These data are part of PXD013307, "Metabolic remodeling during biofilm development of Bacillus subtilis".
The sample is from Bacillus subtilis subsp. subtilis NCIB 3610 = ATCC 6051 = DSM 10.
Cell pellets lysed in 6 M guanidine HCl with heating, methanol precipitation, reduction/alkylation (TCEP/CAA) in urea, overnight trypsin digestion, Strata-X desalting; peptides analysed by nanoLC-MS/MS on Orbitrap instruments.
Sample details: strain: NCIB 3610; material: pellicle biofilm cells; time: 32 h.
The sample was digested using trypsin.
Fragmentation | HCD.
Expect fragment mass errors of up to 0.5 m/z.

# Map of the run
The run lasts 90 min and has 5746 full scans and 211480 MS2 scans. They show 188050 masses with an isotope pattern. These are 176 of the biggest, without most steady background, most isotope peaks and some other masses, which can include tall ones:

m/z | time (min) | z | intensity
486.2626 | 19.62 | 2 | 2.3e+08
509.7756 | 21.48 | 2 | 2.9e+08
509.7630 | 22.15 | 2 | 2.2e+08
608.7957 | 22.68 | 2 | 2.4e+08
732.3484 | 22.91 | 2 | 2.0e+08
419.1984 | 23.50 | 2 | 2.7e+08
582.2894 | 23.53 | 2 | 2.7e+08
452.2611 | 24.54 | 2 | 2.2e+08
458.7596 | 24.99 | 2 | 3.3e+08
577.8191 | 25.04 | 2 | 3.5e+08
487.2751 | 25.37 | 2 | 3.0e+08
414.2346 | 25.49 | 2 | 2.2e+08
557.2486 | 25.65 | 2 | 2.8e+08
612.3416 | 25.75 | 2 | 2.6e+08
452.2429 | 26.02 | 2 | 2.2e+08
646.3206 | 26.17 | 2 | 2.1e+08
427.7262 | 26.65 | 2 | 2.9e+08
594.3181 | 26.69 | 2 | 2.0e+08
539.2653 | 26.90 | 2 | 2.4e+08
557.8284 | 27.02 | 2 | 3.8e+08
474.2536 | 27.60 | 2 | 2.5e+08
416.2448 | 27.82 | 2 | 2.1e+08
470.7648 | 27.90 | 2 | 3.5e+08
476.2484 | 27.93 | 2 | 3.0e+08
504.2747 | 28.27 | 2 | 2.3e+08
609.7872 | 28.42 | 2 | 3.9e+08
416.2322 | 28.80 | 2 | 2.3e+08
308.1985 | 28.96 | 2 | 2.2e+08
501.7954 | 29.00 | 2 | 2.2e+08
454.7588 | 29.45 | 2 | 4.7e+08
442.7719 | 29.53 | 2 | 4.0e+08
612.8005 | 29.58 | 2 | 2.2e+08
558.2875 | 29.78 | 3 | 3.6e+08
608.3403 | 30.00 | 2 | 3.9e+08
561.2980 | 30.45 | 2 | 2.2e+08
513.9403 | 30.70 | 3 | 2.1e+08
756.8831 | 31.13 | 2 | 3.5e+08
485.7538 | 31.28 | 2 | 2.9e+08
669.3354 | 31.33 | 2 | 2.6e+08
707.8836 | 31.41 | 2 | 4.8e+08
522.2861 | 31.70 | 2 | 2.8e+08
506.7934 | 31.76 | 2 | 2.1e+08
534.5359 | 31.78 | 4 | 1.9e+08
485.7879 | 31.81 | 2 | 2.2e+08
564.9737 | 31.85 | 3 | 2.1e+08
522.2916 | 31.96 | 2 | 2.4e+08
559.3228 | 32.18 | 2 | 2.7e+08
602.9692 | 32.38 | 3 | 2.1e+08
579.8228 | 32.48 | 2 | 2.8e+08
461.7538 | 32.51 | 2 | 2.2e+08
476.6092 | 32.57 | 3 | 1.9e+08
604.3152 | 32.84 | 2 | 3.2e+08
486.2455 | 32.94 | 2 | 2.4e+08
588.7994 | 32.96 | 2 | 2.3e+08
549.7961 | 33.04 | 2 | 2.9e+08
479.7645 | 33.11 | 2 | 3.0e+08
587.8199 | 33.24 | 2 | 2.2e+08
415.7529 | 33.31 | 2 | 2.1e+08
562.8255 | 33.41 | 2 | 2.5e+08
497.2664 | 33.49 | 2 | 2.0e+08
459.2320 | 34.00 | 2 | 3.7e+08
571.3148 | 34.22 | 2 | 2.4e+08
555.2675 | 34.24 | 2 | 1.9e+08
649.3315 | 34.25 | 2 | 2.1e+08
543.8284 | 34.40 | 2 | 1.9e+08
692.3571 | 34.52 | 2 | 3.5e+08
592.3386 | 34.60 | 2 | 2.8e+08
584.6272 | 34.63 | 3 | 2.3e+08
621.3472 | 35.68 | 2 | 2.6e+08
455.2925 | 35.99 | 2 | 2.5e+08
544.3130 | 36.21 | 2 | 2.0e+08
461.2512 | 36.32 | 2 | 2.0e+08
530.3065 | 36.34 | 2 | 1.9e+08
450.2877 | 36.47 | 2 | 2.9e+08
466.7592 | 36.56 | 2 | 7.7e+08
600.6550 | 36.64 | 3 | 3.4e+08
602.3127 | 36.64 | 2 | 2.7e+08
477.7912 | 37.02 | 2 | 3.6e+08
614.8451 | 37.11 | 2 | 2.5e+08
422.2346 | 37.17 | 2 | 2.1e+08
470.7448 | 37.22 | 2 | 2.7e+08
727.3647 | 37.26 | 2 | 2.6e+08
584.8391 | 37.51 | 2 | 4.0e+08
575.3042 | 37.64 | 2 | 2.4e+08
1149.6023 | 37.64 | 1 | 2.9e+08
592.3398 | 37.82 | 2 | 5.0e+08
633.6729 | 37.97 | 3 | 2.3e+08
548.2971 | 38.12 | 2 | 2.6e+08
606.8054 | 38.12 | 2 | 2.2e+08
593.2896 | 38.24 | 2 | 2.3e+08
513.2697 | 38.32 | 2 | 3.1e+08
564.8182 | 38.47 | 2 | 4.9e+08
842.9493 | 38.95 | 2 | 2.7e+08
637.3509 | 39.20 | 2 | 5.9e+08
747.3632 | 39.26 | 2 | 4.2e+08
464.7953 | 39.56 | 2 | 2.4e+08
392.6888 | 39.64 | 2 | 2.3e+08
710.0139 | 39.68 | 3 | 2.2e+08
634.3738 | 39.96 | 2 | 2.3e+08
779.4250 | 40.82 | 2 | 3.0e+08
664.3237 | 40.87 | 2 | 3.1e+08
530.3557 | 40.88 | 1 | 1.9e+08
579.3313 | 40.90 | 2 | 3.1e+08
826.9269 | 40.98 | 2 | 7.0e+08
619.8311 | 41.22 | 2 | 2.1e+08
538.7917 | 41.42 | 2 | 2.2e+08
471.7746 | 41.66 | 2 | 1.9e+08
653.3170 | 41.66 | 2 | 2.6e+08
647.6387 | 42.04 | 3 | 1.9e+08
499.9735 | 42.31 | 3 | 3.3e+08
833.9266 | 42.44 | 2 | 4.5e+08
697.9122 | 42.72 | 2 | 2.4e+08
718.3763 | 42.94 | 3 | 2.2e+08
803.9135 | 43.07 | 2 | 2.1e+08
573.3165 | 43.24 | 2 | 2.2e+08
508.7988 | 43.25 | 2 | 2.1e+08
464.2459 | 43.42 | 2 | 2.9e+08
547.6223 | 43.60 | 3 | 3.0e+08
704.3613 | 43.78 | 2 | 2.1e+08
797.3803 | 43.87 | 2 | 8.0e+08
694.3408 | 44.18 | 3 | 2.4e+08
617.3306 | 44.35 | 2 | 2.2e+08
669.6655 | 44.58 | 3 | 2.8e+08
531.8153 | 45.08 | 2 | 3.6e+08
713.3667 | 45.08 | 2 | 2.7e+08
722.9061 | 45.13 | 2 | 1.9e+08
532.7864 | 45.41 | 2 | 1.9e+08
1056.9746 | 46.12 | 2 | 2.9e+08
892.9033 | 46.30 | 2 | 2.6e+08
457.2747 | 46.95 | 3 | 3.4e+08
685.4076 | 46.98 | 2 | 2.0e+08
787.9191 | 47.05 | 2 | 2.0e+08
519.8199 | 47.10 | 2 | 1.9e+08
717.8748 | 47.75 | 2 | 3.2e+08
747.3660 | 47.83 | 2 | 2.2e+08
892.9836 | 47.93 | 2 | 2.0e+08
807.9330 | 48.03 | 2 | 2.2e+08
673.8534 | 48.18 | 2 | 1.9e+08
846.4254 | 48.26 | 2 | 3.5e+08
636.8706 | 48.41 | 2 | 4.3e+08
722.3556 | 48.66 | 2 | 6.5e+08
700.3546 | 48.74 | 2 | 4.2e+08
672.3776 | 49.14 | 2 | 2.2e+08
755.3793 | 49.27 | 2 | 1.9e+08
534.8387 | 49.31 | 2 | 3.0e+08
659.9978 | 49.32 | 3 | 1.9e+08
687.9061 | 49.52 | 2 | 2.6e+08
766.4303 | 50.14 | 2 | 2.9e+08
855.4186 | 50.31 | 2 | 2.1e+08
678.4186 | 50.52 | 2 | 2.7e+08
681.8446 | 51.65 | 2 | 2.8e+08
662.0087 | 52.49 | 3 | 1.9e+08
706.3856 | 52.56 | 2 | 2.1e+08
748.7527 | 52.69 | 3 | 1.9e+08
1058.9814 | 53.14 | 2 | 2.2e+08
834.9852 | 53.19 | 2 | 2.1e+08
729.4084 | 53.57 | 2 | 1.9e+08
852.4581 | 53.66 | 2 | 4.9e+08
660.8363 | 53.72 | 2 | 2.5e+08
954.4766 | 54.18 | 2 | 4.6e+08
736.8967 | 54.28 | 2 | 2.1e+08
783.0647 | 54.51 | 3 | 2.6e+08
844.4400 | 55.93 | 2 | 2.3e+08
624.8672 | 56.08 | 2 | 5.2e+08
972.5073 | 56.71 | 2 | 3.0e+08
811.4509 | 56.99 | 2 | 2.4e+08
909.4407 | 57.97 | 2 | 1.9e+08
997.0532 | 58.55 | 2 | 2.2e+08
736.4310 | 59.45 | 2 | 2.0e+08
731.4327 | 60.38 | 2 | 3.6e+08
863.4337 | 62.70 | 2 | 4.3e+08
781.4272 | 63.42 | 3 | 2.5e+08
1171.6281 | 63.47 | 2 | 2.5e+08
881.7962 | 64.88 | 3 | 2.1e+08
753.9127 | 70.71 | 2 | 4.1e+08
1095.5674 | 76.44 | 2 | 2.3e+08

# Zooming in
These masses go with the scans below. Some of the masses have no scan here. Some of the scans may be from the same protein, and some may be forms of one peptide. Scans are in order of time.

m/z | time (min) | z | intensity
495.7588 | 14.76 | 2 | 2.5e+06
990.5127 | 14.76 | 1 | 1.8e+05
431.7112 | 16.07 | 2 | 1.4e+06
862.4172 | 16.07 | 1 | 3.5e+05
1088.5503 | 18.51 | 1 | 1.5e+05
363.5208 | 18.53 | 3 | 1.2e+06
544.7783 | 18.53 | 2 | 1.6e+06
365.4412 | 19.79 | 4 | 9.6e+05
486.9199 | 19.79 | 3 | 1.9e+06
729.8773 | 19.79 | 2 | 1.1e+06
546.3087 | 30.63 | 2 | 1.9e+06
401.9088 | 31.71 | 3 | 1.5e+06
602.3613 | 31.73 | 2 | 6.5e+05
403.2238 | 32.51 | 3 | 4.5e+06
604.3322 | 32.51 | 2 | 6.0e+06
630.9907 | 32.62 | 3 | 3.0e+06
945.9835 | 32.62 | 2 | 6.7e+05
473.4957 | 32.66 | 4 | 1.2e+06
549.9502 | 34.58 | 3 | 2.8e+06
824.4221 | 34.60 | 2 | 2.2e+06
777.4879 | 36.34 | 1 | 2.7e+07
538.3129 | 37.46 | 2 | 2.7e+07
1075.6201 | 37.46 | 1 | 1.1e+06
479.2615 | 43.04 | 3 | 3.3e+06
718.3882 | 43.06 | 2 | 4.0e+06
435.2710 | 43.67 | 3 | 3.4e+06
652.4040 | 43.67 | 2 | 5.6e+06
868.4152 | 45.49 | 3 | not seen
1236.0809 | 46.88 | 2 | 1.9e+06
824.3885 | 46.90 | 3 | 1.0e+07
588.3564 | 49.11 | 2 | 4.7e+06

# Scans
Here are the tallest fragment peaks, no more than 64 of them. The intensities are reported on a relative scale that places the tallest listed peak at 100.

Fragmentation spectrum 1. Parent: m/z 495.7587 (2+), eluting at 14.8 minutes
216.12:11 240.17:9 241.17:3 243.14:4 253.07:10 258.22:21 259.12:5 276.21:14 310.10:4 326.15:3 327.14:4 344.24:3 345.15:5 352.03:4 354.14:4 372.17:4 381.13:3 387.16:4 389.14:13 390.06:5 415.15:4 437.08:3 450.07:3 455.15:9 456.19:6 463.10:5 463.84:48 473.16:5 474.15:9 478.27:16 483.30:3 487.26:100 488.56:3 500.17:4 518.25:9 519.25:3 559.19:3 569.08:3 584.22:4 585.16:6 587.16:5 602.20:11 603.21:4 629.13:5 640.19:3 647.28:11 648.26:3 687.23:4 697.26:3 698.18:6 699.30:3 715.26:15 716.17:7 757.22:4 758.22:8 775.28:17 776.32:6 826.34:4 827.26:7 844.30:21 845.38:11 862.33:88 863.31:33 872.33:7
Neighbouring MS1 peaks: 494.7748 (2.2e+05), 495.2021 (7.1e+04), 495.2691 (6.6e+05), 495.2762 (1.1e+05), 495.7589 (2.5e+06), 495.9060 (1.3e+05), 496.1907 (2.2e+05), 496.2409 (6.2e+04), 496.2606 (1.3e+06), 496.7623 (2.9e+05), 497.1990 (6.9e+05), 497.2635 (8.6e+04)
Ions assigned: {"b2": 216.12, "y2": 276.21, "b3-H2O": 326.15, "b3-NH3": 327.14, "b3": 344.24, "y3-NH3": 372.17, "y3": 389.14, "y3 M+1": 390.06, "b4-H2O": 455.15, "b4": 473.16, "y4-H2O": 500.17, "y4": 518.25, "y4 M+1": 519.25, "b5-H2O": 584.22, "b5-NH3": 585.16, "b5": 602.20, "b5 M+1": 603.21, "y5": 647.28, "y5 M+1": 648.26, "b6-H2O": 697.26, "b6-NH3": 698.18, "b6-NH3 M+1": 699.30, "b6": 715.26, "b6 M+1": 716.17, "y6-H2O": 757.22, "y6": 775.28, "y6 M+1": 776.32, "b7-H2O": 826.34, "b7-NH3": 827.26, "b7": 844.30, "b7 M+1": 845.38, "y7": 862.33, "y7 M+1": 863.31}
Possible peptides:
* KSQEELEK | 0.99
Source protein: Uncharacterized lipoprotein YjhA (yjhA, O34725)

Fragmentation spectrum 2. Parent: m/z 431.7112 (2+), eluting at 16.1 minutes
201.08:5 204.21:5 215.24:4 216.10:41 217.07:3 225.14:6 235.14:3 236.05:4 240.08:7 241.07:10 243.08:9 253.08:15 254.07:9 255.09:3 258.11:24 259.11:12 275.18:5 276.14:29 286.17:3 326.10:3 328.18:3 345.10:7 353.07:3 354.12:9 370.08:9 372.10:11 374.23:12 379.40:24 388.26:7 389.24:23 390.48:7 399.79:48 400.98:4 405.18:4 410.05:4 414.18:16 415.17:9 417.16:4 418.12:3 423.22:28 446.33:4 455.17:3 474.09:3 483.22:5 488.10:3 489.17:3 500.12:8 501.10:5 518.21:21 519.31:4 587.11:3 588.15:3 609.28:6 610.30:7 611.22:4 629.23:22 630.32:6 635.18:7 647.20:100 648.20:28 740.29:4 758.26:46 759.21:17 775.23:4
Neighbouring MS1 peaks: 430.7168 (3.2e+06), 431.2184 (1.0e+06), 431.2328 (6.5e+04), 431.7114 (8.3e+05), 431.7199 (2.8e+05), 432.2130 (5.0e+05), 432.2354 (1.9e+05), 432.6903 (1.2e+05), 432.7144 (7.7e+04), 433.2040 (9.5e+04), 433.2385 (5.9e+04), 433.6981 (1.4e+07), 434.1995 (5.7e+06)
Against scan 1, this peptide measures about 128.09 Da lighter. The peaks in common include scan 1's y2, y3, y4 and y5. Moved by the same mass: that scan's b3 to 216.10 (b2 here), b4 to 345.10 (b3 here), b5 to 474.09 (b4 here).
Ions assigned: {"b2": 216.10, "y2-H2O": 258.11, "y2": 276.14, "b3-NH3": 328.18, "b3": 345.10, "y3-NH3": 372.10, "y3": 389.24, "b4": 474.09, "y4": 518.21, "y4 M+1": 519.31, "y5": 647.20, "y5 M+1": 648.20}
Possible peptides:
* SQEELEK | 0.99
Source protein: Uncharacterized lipoprotein YjhA (yjhA, O34725)

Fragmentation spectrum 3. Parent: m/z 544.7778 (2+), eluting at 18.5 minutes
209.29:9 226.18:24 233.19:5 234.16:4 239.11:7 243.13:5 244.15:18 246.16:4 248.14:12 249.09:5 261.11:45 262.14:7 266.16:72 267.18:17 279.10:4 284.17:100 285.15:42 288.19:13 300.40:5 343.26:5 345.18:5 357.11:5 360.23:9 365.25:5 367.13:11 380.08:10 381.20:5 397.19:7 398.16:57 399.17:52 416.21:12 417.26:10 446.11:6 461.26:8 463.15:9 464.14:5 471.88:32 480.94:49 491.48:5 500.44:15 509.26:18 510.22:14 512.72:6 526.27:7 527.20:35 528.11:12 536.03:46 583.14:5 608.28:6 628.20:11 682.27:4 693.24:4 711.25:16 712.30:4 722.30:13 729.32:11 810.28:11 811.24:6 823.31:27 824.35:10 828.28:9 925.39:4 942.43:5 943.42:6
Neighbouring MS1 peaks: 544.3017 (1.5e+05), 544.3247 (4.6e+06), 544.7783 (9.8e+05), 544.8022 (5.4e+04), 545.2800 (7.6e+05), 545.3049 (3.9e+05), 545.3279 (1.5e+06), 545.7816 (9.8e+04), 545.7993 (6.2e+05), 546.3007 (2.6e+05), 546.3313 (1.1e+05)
Ions assigned: {"y2-H2O": 243.13, "y2-NH3": 244.15, "b3-H2O": 248.14, "y2": 261.11, "b3": 266.16, "y3": 360.23, "b4": 367.13, "y4": 461.26, "b5-H2O": 463.15, "b9++ or y8-H2O++": 471.88, "y8++": 480.94, "y9++": 509.26, "parent-H2O++": 536.03, "y5": 608.28, "b6": 628.20, "b7-H2O": 711.25, "y6": 722.30, "b7": 729.32, "b8-H2O": 810.28, "y7": 823.31, "y7 M+1": 824.35, "b8": 828.28, "b9-NH3": 925.39, "y8-NH3": 943.42}
Possible peptides:
* AGHTNFTVNK | 0.99
Source protein: Uncharacterized lipoprotein YjhA (yjhA, O34725)

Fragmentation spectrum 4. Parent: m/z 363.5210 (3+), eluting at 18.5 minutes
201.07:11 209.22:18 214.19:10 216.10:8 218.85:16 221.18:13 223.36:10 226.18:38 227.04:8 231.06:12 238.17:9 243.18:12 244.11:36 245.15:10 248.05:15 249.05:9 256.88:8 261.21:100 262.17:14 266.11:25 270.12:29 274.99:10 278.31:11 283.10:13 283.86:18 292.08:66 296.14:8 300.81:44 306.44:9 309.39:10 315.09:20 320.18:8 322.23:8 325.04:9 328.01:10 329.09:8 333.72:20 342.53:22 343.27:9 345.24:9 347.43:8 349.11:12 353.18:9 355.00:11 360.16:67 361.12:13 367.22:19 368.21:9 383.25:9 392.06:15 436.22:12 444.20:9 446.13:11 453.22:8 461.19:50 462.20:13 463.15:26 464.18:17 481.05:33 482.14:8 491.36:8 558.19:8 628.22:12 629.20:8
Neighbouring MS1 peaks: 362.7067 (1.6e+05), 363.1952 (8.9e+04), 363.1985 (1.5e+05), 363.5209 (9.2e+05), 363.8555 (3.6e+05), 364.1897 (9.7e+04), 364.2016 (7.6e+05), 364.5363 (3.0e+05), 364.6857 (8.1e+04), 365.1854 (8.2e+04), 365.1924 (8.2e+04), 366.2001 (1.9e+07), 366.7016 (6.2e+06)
Same neutral mass as scan 3, in a different charge state and at about the same time. Recurring here: scan 3's b3, b4, b6, y2, y3 and y4.
Ions assigned: {"y2": 261.21, "b3": 266.11, "y3": 360.16, "y3 M+1": 361.12, "b4": 367.22, "y4": 461.19, "y4 M+1": 462.20, "y8++ or b5": 481.05, "b6": 628.22}
Possible peptides:
* AGHTNFTVNK | 0.99
Source protein: Uncharacterized lipoprotein YjhA (yjhA, O34725)

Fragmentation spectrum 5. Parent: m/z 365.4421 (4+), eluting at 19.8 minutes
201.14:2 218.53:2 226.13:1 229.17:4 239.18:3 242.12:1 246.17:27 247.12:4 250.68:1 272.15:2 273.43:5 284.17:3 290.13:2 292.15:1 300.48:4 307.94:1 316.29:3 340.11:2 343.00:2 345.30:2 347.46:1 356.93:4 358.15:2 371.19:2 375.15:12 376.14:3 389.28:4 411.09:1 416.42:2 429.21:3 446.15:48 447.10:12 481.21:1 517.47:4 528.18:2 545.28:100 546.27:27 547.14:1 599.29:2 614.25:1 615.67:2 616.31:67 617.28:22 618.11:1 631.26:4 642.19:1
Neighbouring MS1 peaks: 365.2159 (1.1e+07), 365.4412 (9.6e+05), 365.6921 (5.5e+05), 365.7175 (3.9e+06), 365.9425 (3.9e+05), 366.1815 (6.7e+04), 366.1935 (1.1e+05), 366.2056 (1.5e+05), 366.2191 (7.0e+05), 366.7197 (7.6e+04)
Ions assigned: {"y2": 290.13, "y5++": 316.29, "y3": 389.28, "y4": 517.47, "y5": 631.26}
Possible peptides:
* AGHTNFTVNKVDR | 0.90
Source protein: Uncharacterized lipoprotein YjhA (yjhA, O34725)

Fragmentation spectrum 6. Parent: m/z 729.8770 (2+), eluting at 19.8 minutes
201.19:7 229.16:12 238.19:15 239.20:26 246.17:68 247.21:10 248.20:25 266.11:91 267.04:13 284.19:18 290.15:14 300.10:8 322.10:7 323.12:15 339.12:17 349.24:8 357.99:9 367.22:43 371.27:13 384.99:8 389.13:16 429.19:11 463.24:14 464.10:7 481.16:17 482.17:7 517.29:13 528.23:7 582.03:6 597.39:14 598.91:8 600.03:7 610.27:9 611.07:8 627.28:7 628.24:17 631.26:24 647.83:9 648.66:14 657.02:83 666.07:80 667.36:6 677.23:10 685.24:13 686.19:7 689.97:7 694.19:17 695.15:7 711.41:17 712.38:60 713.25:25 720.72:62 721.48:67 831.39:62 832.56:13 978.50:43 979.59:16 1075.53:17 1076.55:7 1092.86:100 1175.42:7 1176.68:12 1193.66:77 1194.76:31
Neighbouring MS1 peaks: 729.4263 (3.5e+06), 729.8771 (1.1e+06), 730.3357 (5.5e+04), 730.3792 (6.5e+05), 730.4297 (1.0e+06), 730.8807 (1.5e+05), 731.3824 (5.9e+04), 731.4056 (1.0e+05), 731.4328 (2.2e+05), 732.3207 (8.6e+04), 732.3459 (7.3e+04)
The same neutral mass as scan 5, at another charge and at about the same time. The peaks in common include that scan's y2, y3, y4 and y5.
Ions assigned: {"a3": 238.19, "b3-H2O": 248.20, "b3": 266.11, "y2": 290.15, "a4": 339.12, "b4-H2O": 349.24, "b4": 367.22, "y3-H2O": 371.27, "y3": 389.13, "b5-H2O": 463.24, "b5": 481.16, "b5 M+1": 482.17, "y4": 517.29, "y10++": 597.39, "b6-H2O": 610.27, "b6": 628.24, "y5": 631.26, "y11++": 666.07, "parent-H2O++": 720.72, "y7": 831.39, "y7 M+1": 832.56, "y8": 978.50, "y8 M+1": 979.59, "y9-NH3": 1075.53, "y9-NH3 M+1": 1076.55, "y10": 1193.66, "y10 M+1": 1194.76}
Possible peptides:
* AGHTNFTVNKVDR | 0.99
Source protein: Uncharacterized lipoprotein YjhA (yjhA, O34725)

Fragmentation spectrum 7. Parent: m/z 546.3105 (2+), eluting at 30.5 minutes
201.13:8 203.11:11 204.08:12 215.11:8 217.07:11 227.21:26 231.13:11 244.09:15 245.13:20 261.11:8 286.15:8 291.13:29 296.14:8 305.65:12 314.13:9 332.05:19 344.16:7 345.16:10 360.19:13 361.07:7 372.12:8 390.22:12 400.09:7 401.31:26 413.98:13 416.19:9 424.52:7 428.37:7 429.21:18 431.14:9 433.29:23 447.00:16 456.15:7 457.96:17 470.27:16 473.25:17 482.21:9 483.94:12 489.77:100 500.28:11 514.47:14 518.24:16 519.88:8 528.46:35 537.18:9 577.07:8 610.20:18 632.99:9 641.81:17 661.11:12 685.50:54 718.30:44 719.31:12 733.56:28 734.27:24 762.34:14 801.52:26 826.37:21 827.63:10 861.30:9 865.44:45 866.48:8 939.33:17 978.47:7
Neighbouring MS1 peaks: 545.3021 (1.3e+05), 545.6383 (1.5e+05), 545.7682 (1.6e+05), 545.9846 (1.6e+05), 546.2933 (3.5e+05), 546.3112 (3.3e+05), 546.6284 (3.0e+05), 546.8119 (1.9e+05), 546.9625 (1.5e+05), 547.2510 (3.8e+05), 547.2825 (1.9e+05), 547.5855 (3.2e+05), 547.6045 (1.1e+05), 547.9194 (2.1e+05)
Ions assigned: {"y2": 204.08, "b2": 227.21, "y3": 291.13, "y4-H2O": 372.12, "y4": 390.22, "b4": 431.14, "y9++": 433.29, "b5-H2O": 470.27, "y10++": 489.77, "parent-H2O++": 537.18, "y8": 718.30, "y8 M+1": 719.31, "b8": 801.52, "y9": 865.44, "y9 M+1": 866.48, "y10": 978.47}
Possible peptides:
* ILM[+15.9949]GGTLVSGK | 0.99
Source protein: Uncharacterized lipoprotein YjhA (yjhA, O34725)

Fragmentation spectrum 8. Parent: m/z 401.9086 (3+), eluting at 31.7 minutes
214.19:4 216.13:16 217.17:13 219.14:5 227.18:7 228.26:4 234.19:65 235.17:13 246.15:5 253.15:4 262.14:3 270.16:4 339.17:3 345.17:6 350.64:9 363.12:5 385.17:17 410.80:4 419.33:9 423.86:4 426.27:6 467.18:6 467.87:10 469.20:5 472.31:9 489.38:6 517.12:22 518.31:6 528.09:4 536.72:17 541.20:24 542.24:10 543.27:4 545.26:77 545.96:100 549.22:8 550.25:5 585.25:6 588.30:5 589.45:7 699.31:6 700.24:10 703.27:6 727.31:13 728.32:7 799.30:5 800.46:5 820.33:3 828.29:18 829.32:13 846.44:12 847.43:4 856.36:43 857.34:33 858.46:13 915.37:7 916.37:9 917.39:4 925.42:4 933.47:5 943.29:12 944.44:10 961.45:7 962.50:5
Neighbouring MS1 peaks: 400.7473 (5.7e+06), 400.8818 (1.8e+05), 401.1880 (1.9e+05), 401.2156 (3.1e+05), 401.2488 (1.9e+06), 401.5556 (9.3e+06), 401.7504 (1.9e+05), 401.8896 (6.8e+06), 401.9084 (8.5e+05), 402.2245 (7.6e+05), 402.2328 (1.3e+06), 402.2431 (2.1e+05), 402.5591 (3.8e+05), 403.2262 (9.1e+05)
Against scan 7, this peptide measures about 112.10 Da heavier. Recurring here: scan 7's b2. Shifted by that mass, divided by the ion's charge: that scan's y9++ to 489.38 (y10++ here), y10++ to 545.96 (y11++ here).
Ions assigned: {"b2": 227.18, "y4": 419.33, "y9++": 423.86, "b5": 472.31, "y10++": 489.38, "y11++": 545.96, "y9": 846.44, "y9 M+1": 847.43}
Possible peptides:
* ILMGGTLVSGKK | 0.95
Source protein: Uncharacterized lipoprotein YjhA (yjhA, O34725)

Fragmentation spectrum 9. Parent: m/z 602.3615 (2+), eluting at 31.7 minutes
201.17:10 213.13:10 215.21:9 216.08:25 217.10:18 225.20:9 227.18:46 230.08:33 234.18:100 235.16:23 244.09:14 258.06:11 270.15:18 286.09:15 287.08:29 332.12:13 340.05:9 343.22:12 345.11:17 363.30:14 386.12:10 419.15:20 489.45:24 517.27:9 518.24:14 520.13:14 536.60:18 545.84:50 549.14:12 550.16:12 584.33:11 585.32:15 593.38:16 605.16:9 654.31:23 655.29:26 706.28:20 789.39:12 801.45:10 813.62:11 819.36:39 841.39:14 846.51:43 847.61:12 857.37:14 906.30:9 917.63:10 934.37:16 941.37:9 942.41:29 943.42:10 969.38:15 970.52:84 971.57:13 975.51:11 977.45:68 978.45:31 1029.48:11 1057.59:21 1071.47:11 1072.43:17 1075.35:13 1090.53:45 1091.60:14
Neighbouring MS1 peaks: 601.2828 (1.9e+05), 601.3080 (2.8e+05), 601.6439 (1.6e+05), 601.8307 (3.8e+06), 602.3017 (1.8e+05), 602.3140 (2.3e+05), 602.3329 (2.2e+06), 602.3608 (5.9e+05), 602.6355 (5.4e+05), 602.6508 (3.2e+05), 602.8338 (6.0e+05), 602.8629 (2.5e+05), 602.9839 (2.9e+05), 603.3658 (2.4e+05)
The same neutral mass as scan 8, at another charge and at about the same time. The peaks in common include scan 8's b2, y4, y9, y10++ and y11++.
Ions assigned: {"b2": 227.18, "y3": 332.12, "b3-H2O": 340.05, "y4": 419.15, "y10++": 489.45, "y5": 518.24, "y11++": 545.84, "parent-H2O++": 593.38, "y8": 789.39, "y9": 846.51, "y9 M+1": 847.61, "y10": 977.45, "y10 M+1": 978.45, "b11": 1057.59, "y11": 1090.53, "y11 M+1": 1091.60}
Possible peptides:
* ILMGGTLVSGKK | 0.99
Source protein: Uncharacterized lipoprotein YjhA (yjhA, O34725)

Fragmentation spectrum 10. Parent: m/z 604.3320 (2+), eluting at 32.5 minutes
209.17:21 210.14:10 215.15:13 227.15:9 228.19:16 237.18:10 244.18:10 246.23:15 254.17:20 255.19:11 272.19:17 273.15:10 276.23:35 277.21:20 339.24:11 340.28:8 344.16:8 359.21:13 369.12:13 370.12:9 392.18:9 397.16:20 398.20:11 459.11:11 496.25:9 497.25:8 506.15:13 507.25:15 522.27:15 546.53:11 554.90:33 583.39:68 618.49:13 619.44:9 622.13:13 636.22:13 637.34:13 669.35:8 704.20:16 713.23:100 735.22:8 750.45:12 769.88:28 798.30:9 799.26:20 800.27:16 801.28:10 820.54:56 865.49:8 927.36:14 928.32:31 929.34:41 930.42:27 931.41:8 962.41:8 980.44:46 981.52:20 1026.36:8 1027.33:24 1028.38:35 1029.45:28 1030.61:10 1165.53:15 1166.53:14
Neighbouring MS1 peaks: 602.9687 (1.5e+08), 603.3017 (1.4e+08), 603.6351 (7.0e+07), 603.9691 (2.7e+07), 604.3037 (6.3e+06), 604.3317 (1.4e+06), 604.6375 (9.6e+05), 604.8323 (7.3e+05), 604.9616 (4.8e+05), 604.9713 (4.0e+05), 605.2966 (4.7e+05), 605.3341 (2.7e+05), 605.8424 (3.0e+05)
Ions assigned: {"b2": 228.19, "y2": 246.23, "y3": 359.21, "y4": 522.27, "y9++": 554.90, "b6-NH3": 669.35, "y6": 750.45, "y7": 865.49, "b8": 962.41, "y8": 980.44, "y8 M+1": 981.52}
Possible peptides:
* VKDDIDYLVK | 0.99
Source protein: Uncharacterized lipoprotein YjhA (yjhA, O34725)

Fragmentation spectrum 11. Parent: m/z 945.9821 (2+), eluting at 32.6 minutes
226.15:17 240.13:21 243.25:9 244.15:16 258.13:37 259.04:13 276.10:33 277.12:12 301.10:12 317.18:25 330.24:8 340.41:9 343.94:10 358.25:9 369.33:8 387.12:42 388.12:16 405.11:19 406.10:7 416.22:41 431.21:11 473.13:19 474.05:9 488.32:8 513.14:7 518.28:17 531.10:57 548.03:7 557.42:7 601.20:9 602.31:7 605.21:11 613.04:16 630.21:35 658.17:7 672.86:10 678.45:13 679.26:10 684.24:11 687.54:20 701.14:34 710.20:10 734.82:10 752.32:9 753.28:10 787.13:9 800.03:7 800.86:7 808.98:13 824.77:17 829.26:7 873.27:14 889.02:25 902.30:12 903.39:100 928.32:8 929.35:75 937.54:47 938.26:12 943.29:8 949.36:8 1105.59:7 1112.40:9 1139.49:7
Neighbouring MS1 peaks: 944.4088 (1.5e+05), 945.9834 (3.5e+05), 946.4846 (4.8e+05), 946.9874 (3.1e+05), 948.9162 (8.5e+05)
Ions assigned: {"b2-H2O": 226.15, "b2": 244.15, "y2-H2O": 258.13, "y2": 276.10, "a3": 330.24, "b3": 358.25, "y3-H2O": 387.12, "y3": 405.11, "b4": 473.13, "y4": 518.28, "b5": 601.20, "y5": 605.21, "y6": 752.32, "b8": 943.29, "b10": 1139.49}
Possible peptides:
* DKNDQSVRPVFSIEEK | 0.99
Source protein: Uncharacterized lipoprotein YjhA (yjhA, O34725)

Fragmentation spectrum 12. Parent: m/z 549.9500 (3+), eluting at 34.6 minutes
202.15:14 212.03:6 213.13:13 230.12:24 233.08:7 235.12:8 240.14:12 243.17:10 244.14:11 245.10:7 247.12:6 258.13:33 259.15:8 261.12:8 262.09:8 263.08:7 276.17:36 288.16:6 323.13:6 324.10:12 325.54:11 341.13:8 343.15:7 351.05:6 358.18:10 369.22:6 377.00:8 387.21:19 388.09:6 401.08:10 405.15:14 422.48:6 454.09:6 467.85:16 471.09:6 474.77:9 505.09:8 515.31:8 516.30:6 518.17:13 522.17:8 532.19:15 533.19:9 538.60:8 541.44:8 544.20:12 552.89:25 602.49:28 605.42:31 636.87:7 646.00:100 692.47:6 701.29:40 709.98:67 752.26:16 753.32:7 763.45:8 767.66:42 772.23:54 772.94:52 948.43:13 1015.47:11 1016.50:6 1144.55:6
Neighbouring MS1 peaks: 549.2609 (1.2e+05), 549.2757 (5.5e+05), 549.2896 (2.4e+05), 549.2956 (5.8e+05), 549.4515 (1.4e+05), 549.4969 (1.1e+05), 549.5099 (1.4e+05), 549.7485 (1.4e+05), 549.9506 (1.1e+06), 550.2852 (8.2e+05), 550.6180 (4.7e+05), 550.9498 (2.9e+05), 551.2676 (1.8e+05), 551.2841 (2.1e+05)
Compared with scan 11, the neutral mass is about 243.12 Da lighter. Shared peaks include that scan's y2, y3, y4, y5 and y6. Shifted by that mass: that scan's b4 to 230.12 (b2 here), b5 to 358.18 (b3 here).
Ions assigned: {"a2": 202.15, "b2-H2O": 212.03, "b2-NH3": 213.13, "b2": 230.12, "y2-H2O": 258.13, "y2": 276.17, "b3-NH3": 341.13, "b3": 358.18, "y3-H2O": 387.21, "y3": 405.15, "y8++": 474.77, "y4": 518.17, "b9++": 522.17, "y9++": 552.89, "y10++": 602.49, "y5": 605.42, "y11-H2O++": 636.87, "y11++": 646.00, "y12++": 709.98, "y6": 752.26, "y6 M+1": 753.32, "y13++": 767.66, "y8": 948.43}
Possible peptides:
* NDQSVRPVFSIEEK | 0.99
Source protein: Uncharacterized lipoprotein YjhA (yjhA, O34725)

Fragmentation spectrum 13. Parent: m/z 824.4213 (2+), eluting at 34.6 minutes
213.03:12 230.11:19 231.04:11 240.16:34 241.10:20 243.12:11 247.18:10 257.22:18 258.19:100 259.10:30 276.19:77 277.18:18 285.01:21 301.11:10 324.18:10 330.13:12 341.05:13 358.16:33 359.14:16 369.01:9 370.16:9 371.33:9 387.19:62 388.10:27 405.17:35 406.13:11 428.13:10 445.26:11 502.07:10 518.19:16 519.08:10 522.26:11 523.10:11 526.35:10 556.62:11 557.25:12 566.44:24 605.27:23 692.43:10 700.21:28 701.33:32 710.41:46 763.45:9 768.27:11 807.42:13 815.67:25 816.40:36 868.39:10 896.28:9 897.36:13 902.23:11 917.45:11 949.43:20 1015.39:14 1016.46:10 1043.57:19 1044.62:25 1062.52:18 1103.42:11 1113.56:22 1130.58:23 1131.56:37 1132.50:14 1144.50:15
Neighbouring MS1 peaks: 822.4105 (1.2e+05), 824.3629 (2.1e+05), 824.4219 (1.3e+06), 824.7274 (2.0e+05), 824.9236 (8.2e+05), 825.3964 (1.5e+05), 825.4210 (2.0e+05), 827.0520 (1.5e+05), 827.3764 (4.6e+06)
Same neutral mass as scan 12, in a different charge state and at about the same time. Recurring here: scan 12's b2, b3, y2, y3, y4 and y5.
Ions assigned: {"b2-NH3": 213.03, "b2": 230.11, "y2-H2O": 258.19, "y2": 276.19, "a3": 330.13, "b3-NH3": 341.05, "b3": 358.16, "y3-H2O": 387.19, "y3": 405.17, "y3 M+1": 406.13, "b4-NH3": 428.13, "b4": 445.26, "y4": 518.19, "y5": 605.27, "b6": 700.21, "parent-H2O++": 815.67, "parent-NH3++": 816.40, "b9": 1043.57, "b10-NH3": 1113.56, "b10": 1130.58}
Possible peptides:
* NDQSVRPVFSIEEK | 0.99
Source protein: Uncharacterized lipoprotein YjhA (yjhA, O34725)

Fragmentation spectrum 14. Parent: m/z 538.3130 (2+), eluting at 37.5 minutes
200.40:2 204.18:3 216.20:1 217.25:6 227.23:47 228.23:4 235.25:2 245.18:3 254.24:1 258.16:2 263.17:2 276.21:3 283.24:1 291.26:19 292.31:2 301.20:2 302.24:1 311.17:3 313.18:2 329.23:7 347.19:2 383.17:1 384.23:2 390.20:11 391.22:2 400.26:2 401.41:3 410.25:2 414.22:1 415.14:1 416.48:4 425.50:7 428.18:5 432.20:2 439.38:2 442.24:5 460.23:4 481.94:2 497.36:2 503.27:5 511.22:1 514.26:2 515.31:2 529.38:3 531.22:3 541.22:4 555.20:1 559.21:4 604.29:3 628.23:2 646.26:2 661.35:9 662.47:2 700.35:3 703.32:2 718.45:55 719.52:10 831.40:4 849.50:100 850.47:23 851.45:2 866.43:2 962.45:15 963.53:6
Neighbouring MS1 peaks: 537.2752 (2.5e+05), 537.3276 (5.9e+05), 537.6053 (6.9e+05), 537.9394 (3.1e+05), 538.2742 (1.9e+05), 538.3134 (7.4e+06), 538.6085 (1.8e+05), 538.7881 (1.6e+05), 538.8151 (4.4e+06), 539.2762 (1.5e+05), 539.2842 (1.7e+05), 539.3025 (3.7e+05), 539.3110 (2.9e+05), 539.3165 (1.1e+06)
Compared with scan 7, the neutral mass is about 16.00 Da lighter. The peaks in common include scan 7's b2, y2, y3, y4 and y8. Moved by the same mass: scan 7's y9 to 849.50, y10 to 962.45.
Ions assigned: {"y2": 204.18, "b2": 227.23, "y3": 291.26, "y4": 390.20, "y4 M+1": 391.22, "y5": 503.27, "parent-H2O++": 529.38, "y6": 604.29, "y7": 661.35, "y7 M+1": 662.47, "y8-H2O": 700.35, "y8": 718.45, "y8 M+1": 719.52, "y9-H2O": 831.40, "y9": 849.50, "y9 M+1": 850.47, "y10": 962.45, "y10 M+1": 963.53}
Possible peptides:
* ILMGGTLVSGK | 0.99
Source protein: Uncharacterized lipoprotein YjhA (yjhA, O34725)

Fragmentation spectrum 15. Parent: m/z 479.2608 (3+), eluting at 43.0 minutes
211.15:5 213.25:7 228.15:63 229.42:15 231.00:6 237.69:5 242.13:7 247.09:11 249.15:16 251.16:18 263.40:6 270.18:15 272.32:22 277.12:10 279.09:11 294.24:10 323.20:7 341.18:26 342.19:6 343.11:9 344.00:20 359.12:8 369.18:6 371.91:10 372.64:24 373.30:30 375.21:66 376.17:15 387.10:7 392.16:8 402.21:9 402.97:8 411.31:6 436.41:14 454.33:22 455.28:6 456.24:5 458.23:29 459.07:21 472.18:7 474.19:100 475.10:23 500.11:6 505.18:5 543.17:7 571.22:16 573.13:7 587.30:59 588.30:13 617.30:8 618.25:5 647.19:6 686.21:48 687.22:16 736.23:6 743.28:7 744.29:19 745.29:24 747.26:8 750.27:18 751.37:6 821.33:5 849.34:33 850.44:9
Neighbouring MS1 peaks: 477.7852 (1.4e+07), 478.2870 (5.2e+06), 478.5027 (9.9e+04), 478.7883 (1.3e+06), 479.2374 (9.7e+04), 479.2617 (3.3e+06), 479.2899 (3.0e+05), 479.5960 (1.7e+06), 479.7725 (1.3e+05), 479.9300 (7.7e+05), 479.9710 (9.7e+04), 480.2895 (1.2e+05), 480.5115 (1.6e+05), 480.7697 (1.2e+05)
Relative to scan 10, the neutral mass is about 228.11 Da heavier. The peaks in common include scan 10's b2. Shifted by that mass: scan 10's y2 to 474.19 (y4 here), y3 to 587.30 (y5 here), y4 to 750.27 (y6 here).
Ions assigned: {"b2-NH3": 211.15, "b2": 228.15, "y4++": 237.69, "y2": 247.09, "y5++": 294.24, "b3": 343.11, "y3": 375.21, "y3 M+1": 376.17, "b4": 458.23, "y4": 474.19, "y4 M+1": 475.10, "b5": 571.22, "y5": 587.30, "y5 M+1": 588.30, "b6": 686.21, "b6 M+1": 687.22, "y6": 750.27, "y6 M+1": 751.37, "b7": 849.34, "b7 M+1": 850.44}
Possible peptides:
* VKDDIDYLVKLD | 0.99
Source protein: Uncharacterized lipoprotein YjhA (yjhA, O34725)

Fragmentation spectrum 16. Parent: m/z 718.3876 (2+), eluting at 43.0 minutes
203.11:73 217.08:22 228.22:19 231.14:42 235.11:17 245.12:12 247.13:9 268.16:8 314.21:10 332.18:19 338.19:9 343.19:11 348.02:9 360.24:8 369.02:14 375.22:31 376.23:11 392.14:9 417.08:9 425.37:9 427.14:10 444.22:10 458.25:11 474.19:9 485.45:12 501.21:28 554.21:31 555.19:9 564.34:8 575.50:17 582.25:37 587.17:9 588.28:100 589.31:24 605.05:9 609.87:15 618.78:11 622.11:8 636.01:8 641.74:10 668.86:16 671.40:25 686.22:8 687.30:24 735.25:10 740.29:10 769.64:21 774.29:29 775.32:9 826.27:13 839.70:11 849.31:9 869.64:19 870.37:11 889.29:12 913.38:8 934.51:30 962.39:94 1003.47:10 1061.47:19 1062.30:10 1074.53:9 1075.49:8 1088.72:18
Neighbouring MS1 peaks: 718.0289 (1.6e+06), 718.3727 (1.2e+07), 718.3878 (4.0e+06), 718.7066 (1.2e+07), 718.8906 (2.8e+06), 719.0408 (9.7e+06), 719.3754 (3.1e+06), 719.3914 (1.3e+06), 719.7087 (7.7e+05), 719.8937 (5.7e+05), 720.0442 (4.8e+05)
Same neutral mass as scan 15, at another charge and at about the same time. Shared peaks include scan 15's b3, b4, b6, b7, y2, y3, y4 and y5.
Ions assigned: {"b2": 228.22, "y2": 247.13, "b3": 343.19, "y3": 375.22, "b4": 458.25, "y4": 474.19, "b5-NH3": 554.21, "b5-NH3 M+1": 555.19, "y5": 587.17, "y10++": 605.05, "y11++": 668.86, "b6": 686.22, "b7": 849.31, "b8": 962.39, "b9": 1061.47, "b9 M+1": 1062.30}
Possible peptides:
* VKDDIDYLVKLD | 0.99
Source protein: Uncharacterized lipoprotein YjhA (yjhA, O34725)

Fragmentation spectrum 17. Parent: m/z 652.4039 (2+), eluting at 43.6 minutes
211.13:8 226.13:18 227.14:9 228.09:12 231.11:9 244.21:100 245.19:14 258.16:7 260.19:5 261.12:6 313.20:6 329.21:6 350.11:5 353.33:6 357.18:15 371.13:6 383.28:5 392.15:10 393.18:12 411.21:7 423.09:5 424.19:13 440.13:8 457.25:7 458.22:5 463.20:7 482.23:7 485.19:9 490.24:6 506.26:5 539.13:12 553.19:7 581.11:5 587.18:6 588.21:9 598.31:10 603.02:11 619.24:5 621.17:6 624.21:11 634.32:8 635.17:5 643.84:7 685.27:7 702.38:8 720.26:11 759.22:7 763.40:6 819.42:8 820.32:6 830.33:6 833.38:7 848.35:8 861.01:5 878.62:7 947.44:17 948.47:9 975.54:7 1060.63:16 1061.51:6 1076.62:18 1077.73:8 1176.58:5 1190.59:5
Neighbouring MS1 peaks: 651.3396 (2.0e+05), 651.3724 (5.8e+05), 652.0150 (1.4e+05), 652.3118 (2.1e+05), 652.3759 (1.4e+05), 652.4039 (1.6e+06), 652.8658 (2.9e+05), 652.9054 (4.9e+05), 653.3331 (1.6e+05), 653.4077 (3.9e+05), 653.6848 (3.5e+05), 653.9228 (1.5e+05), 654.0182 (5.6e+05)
Ions assigned: {"b2-NH3": 211.13, "y2-H2O": 226.13, "b2": 228.09, "y2": 244.21, "b3": 329.21, "y3": 357.18, "a5": 457.25, "b5": 485.19, "y11++": 588.21, "b6": 598.31, "y5": 619.24, "b7": 685.27, "y7": 819.42, "b8-H2O": 830.33, "b8": 848.35, "b9": 947.44, "b9 M+1": 948.47, "y9": 975.54, "b10": 1060.63, "b10 M+1": 1061.51, "y10": 1076.62, "y10 M+1": 1077.73}
Possible peptides:
* KVTGVLSYVIPK | 0.99
Source protein: Uncharacterized lipoprotein YjhA (yjhA, O34725)

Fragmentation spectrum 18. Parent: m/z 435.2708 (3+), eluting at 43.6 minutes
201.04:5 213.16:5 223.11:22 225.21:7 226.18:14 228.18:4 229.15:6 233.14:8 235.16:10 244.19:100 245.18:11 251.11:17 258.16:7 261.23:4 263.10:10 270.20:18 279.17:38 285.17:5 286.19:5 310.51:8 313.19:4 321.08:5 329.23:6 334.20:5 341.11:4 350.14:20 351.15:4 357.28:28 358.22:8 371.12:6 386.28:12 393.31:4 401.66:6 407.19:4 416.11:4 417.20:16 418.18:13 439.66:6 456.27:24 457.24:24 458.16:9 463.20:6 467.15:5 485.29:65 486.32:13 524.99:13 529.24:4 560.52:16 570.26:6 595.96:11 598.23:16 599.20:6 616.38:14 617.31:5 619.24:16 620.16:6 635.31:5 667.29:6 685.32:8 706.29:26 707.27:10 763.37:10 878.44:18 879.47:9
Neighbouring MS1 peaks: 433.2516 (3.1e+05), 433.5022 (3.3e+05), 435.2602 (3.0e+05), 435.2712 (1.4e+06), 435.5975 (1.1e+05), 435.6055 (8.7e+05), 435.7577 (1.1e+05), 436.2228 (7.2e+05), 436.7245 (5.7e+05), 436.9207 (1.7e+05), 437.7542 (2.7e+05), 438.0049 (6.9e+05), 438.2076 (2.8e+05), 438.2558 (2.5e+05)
Same neutral mass as scan 17, at another charge and at about the same time. The peaks in common include that scan's b2, b3, b5, b6, b7, y2, y3 and y5.
Ions assigned: {"y2-H2O": 226.18, "b2": 228.18, "y2": 244.19, "b3": 329.23, "y3": 357.28, "y3 M+1": 358.22, "b4": 386.28, "y4": 456.27, "a5": 457.24, "b5": 485.29, "b5 M+1": 486.32, "b6": 598.23, "b6 M+1": 599.20, "y5": 619.24, "y5 M+1": 620.16, "b7": 685.32, "y6": 706.29, "y6 M+1": 707.27}
Possible peptides:
* KVTGVLSYVIPK | 0.99
Source protein: Uncharacterized lipoprotein YjhA (yjhA, O34725)

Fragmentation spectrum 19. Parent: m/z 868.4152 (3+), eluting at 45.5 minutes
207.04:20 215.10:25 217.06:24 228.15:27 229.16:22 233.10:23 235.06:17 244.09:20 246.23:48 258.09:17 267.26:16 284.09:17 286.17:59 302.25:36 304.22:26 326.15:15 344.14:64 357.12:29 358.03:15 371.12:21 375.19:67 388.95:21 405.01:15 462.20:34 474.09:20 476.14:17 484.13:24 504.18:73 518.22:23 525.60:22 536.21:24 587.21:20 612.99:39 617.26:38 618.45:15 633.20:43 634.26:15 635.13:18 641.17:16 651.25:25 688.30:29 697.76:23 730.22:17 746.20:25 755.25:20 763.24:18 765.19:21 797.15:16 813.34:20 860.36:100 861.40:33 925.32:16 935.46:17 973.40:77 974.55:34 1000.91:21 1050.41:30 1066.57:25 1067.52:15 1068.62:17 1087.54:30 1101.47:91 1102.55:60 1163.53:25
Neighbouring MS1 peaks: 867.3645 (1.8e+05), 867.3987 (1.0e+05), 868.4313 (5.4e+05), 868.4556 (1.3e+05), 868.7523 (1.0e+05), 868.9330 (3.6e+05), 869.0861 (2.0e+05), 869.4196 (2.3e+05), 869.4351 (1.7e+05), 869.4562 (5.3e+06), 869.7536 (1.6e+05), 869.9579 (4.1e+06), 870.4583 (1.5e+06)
Ions assigned: -
Possible peptides: unidentified

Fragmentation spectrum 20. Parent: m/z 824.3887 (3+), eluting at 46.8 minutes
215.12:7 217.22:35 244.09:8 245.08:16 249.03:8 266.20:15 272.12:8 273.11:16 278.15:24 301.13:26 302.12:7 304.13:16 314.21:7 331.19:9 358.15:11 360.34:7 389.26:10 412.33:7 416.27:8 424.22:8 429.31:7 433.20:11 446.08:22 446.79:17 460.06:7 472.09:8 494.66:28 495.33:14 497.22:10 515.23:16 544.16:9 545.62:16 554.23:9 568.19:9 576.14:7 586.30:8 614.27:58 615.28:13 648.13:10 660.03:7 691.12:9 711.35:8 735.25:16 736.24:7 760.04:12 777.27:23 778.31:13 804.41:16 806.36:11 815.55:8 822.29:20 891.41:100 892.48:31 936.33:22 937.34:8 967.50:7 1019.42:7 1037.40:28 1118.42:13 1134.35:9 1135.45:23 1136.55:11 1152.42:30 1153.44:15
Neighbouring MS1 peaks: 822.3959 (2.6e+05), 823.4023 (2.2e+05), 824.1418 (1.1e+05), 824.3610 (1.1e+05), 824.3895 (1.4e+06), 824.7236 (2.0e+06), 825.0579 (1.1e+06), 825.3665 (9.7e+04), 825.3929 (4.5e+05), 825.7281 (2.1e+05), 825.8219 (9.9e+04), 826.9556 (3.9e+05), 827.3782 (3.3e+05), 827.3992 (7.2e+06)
Ions assigned: {"y3++": 217.22, "a2": 273.11, "b2": 301.13, "y2": 304.13, "b6++": 389.26, "y3": 433.20, "b7++": 446.08, "b8++": 494.66, "b4-H2O": 497.22, "b4": 515.23, "a5": 586.30, "b5": 614.27, "b5 M+1": 615.28, "y5": 648.13, "y6": 735.25, "y6 M+1": 736.24, "b6": 777.27, "b6 M+1": 778.31, "y7": 822.29, "b7": 891.41, "b7 M+1": 892.48, "y8": 936.33, "y8 M+1": 937.34, "y9-H2O": 1019.42, "y9": 1037.40, "b9-NH3": 1118.42, "b9": 1135.45, "b9 M+1": 1136.55, "y10": 1152.42, "y10 M+1": 1153.44}
Possible peptides:
* HYTLVYNPFLADTNSSNTEER | 0.99
Source protein: Uncharacterized lipoprotein YjhA (yjhA, O34725)

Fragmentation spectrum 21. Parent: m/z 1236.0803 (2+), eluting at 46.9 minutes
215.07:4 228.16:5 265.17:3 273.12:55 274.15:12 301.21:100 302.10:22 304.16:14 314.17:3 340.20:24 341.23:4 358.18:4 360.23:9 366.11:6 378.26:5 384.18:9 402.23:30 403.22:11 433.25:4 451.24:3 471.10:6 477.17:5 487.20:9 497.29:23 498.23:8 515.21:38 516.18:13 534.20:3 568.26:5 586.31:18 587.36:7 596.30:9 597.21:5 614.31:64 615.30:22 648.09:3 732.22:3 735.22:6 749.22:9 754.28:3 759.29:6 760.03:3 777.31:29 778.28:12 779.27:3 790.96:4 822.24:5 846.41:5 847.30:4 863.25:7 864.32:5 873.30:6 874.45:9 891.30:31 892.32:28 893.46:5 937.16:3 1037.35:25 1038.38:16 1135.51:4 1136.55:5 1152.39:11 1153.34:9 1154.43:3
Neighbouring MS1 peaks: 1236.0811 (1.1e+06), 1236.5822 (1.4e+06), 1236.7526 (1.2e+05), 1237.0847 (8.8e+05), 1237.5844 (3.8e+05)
The same neutral mass as scan 20, in a different charge state and at about the same time. Recurring here: that scan's b7, b9, y2, y3, y6, y7, y9 and y10.
Ions assigned: {"a2": 273.12, "b2": 301.21, "y2": 304.16, "b3-H2O": 384.18, "b3": 402.23, "b3 M+1": 403.22, "y3": 433.25, "a4": 487.20, "b4-H2O": 497.29, "b4": 515.21, "y4": 534.20, "a5": 586.31, "b5-H2O": 596.30, "b5": 614.31, "b5 M+1": 615.30, "y6": 735.22, "b6-H2O": 759.29, "b6": 777.31, "b6 M+1": 778.28, "y14++": 790.96, "y7": 822.24, "b7-H2O": 873.30, "b7-NH3": 874.45, "b7": 891.30, "y9": 1037.35, "y9 M+1": 1038.38, "b9": 1135.51, "y10": 1152.39, "y10 M+1": 1153.34}
Possible peptides:
* HYTLVYNPFLADTNSSNTEER | 0.99
Source protein: Uncharacterized lipoprotein YjhA (yjhA, O34725)

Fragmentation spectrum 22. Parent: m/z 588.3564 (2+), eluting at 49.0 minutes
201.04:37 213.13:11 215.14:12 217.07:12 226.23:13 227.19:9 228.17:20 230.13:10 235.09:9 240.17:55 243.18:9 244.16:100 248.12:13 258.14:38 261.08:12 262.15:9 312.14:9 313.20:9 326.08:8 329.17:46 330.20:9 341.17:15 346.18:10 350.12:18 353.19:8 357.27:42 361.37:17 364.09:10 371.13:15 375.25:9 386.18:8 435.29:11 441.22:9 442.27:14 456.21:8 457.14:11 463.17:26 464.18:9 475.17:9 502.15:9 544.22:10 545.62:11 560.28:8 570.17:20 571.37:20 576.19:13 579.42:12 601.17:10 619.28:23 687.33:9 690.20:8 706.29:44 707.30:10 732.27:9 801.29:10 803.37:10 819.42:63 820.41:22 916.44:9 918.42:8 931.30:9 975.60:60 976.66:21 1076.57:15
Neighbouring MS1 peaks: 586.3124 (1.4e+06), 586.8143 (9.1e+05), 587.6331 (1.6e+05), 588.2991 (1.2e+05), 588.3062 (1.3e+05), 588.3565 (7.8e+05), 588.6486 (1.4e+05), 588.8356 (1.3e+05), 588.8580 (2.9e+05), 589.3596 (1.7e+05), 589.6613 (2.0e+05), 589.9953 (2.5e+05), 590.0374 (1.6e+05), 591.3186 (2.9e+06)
Against scan 18, the neutral mass is about 128.09 Da lighter. Shared peaks include that scan's y2, y3, y4, y5 and y6. Shifted by that mass: that scan's b3 to 201.04 (b2 here), b4 to 258.14 (b3 here).
Ions assigned: {"b2": 201.04, "a3": 230.13, "b3-H2O": 240.17, "y2": 244.16, "b3": 258.14, "a4": 329.17, "y3": 357.27, "a5": 442.27, "y4": 456.21, "parent-H2O++": 579.42, "y5": 619.28, "y6": 706.29, "y6 M+1": 707.30, "y7": 819.42, "y7 M+1": 820.41, "y8": 918.42, "y9": 975.60, "y9 M+1": 976.66, "y10": 1076.57}
Possible peptides:
* VTGVLSYVIPK | 0.99
Source protein: Uncharacterized lipoprotein YjhA (yjhA, O34725)

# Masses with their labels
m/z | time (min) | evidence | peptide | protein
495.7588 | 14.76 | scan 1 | KSQEELEK | yjhA
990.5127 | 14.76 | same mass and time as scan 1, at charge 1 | KSQEELEK | yjhA
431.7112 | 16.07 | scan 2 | SQEELEK | yjhA
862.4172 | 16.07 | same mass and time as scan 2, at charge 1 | SQEELEK | yjhA
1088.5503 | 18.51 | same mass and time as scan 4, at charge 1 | AGHTNFTVNK | yjhA
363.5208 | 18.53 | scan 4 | AGHTNFTVNK | yjhA
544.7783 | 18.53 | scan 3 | AGHTNFTVNK | yjhA
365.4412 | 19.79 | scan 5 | AGHTNFTVNKVDR | yjhA
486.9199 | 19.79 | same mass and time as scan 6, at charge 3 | AGHTNFTVNKVDR | yjhA
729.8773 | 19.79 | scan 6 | AGHTNFTVNKVDR | yjhA
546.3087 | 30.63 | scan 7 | ILM[+15.9949]GGTLVSGK | yjhA
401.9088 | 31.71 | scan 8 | ILMGGTLVSGKK | yjhA
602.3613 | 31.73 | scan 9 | ILMGGTLVSGKK | yjhA
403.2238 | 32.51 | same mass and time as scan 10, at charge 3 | VKDDIDYLVK | yjhA
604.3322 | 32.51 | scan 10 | VKDDIDYLVK | yjhA
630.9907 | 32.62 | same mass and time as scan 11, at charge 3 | DKNDQSVRPVFSIEEK | yjhA
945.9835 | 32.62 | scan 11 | DKNDQSVRPVFSIEEK | yjhA
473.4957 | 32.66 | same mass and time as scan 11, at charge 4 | DKNDQSVRPVFSIEEK | yjhA
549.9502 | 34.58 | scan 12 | NDQSVRPVFSIEEK | yjhA
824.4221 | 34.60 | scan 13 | NDQSVRPVFSIEEK | yjhA
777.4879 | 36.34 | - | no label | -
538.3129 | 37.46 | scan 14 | ILMGGTLVSGK | yjhA
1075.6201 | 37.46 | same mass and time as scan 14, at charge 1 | ILMGGTLVSGK | yjhA
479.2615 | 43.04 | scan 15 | VKDDIDYLVKLD | yjhA
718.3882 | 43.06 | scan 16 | VKDDIDYLVKLD | yjhA
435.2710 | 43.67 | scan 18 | KVTGVLSYVIPK | yjhA
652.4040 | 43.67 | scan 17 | KVTGVLSYVIPK | yjhA
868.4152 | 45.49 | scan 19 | no label | -
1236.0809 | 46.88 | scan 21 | HYTLVYNPFLADTNSSNTEER | yjhA
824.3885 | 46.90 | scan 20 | HYTLVYNPFLADTNSSNTEER | yjhA
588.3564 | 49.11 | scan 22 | VTGVLSYVIPK | yjhA

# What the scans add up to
- Scans 1, 2, 3, 4, 5, 6, 7, 8, 9, 10, 11, 12, 13, 14, 15, 16, 17, 18, 20, 21 and 22: 13 peptides of Uncharacterized lipoprotein YjhA (yjhA, O34725). These scans cover residues 36-43, 72-84, 136-151, 154-176 and 181-213 of its 213 residues.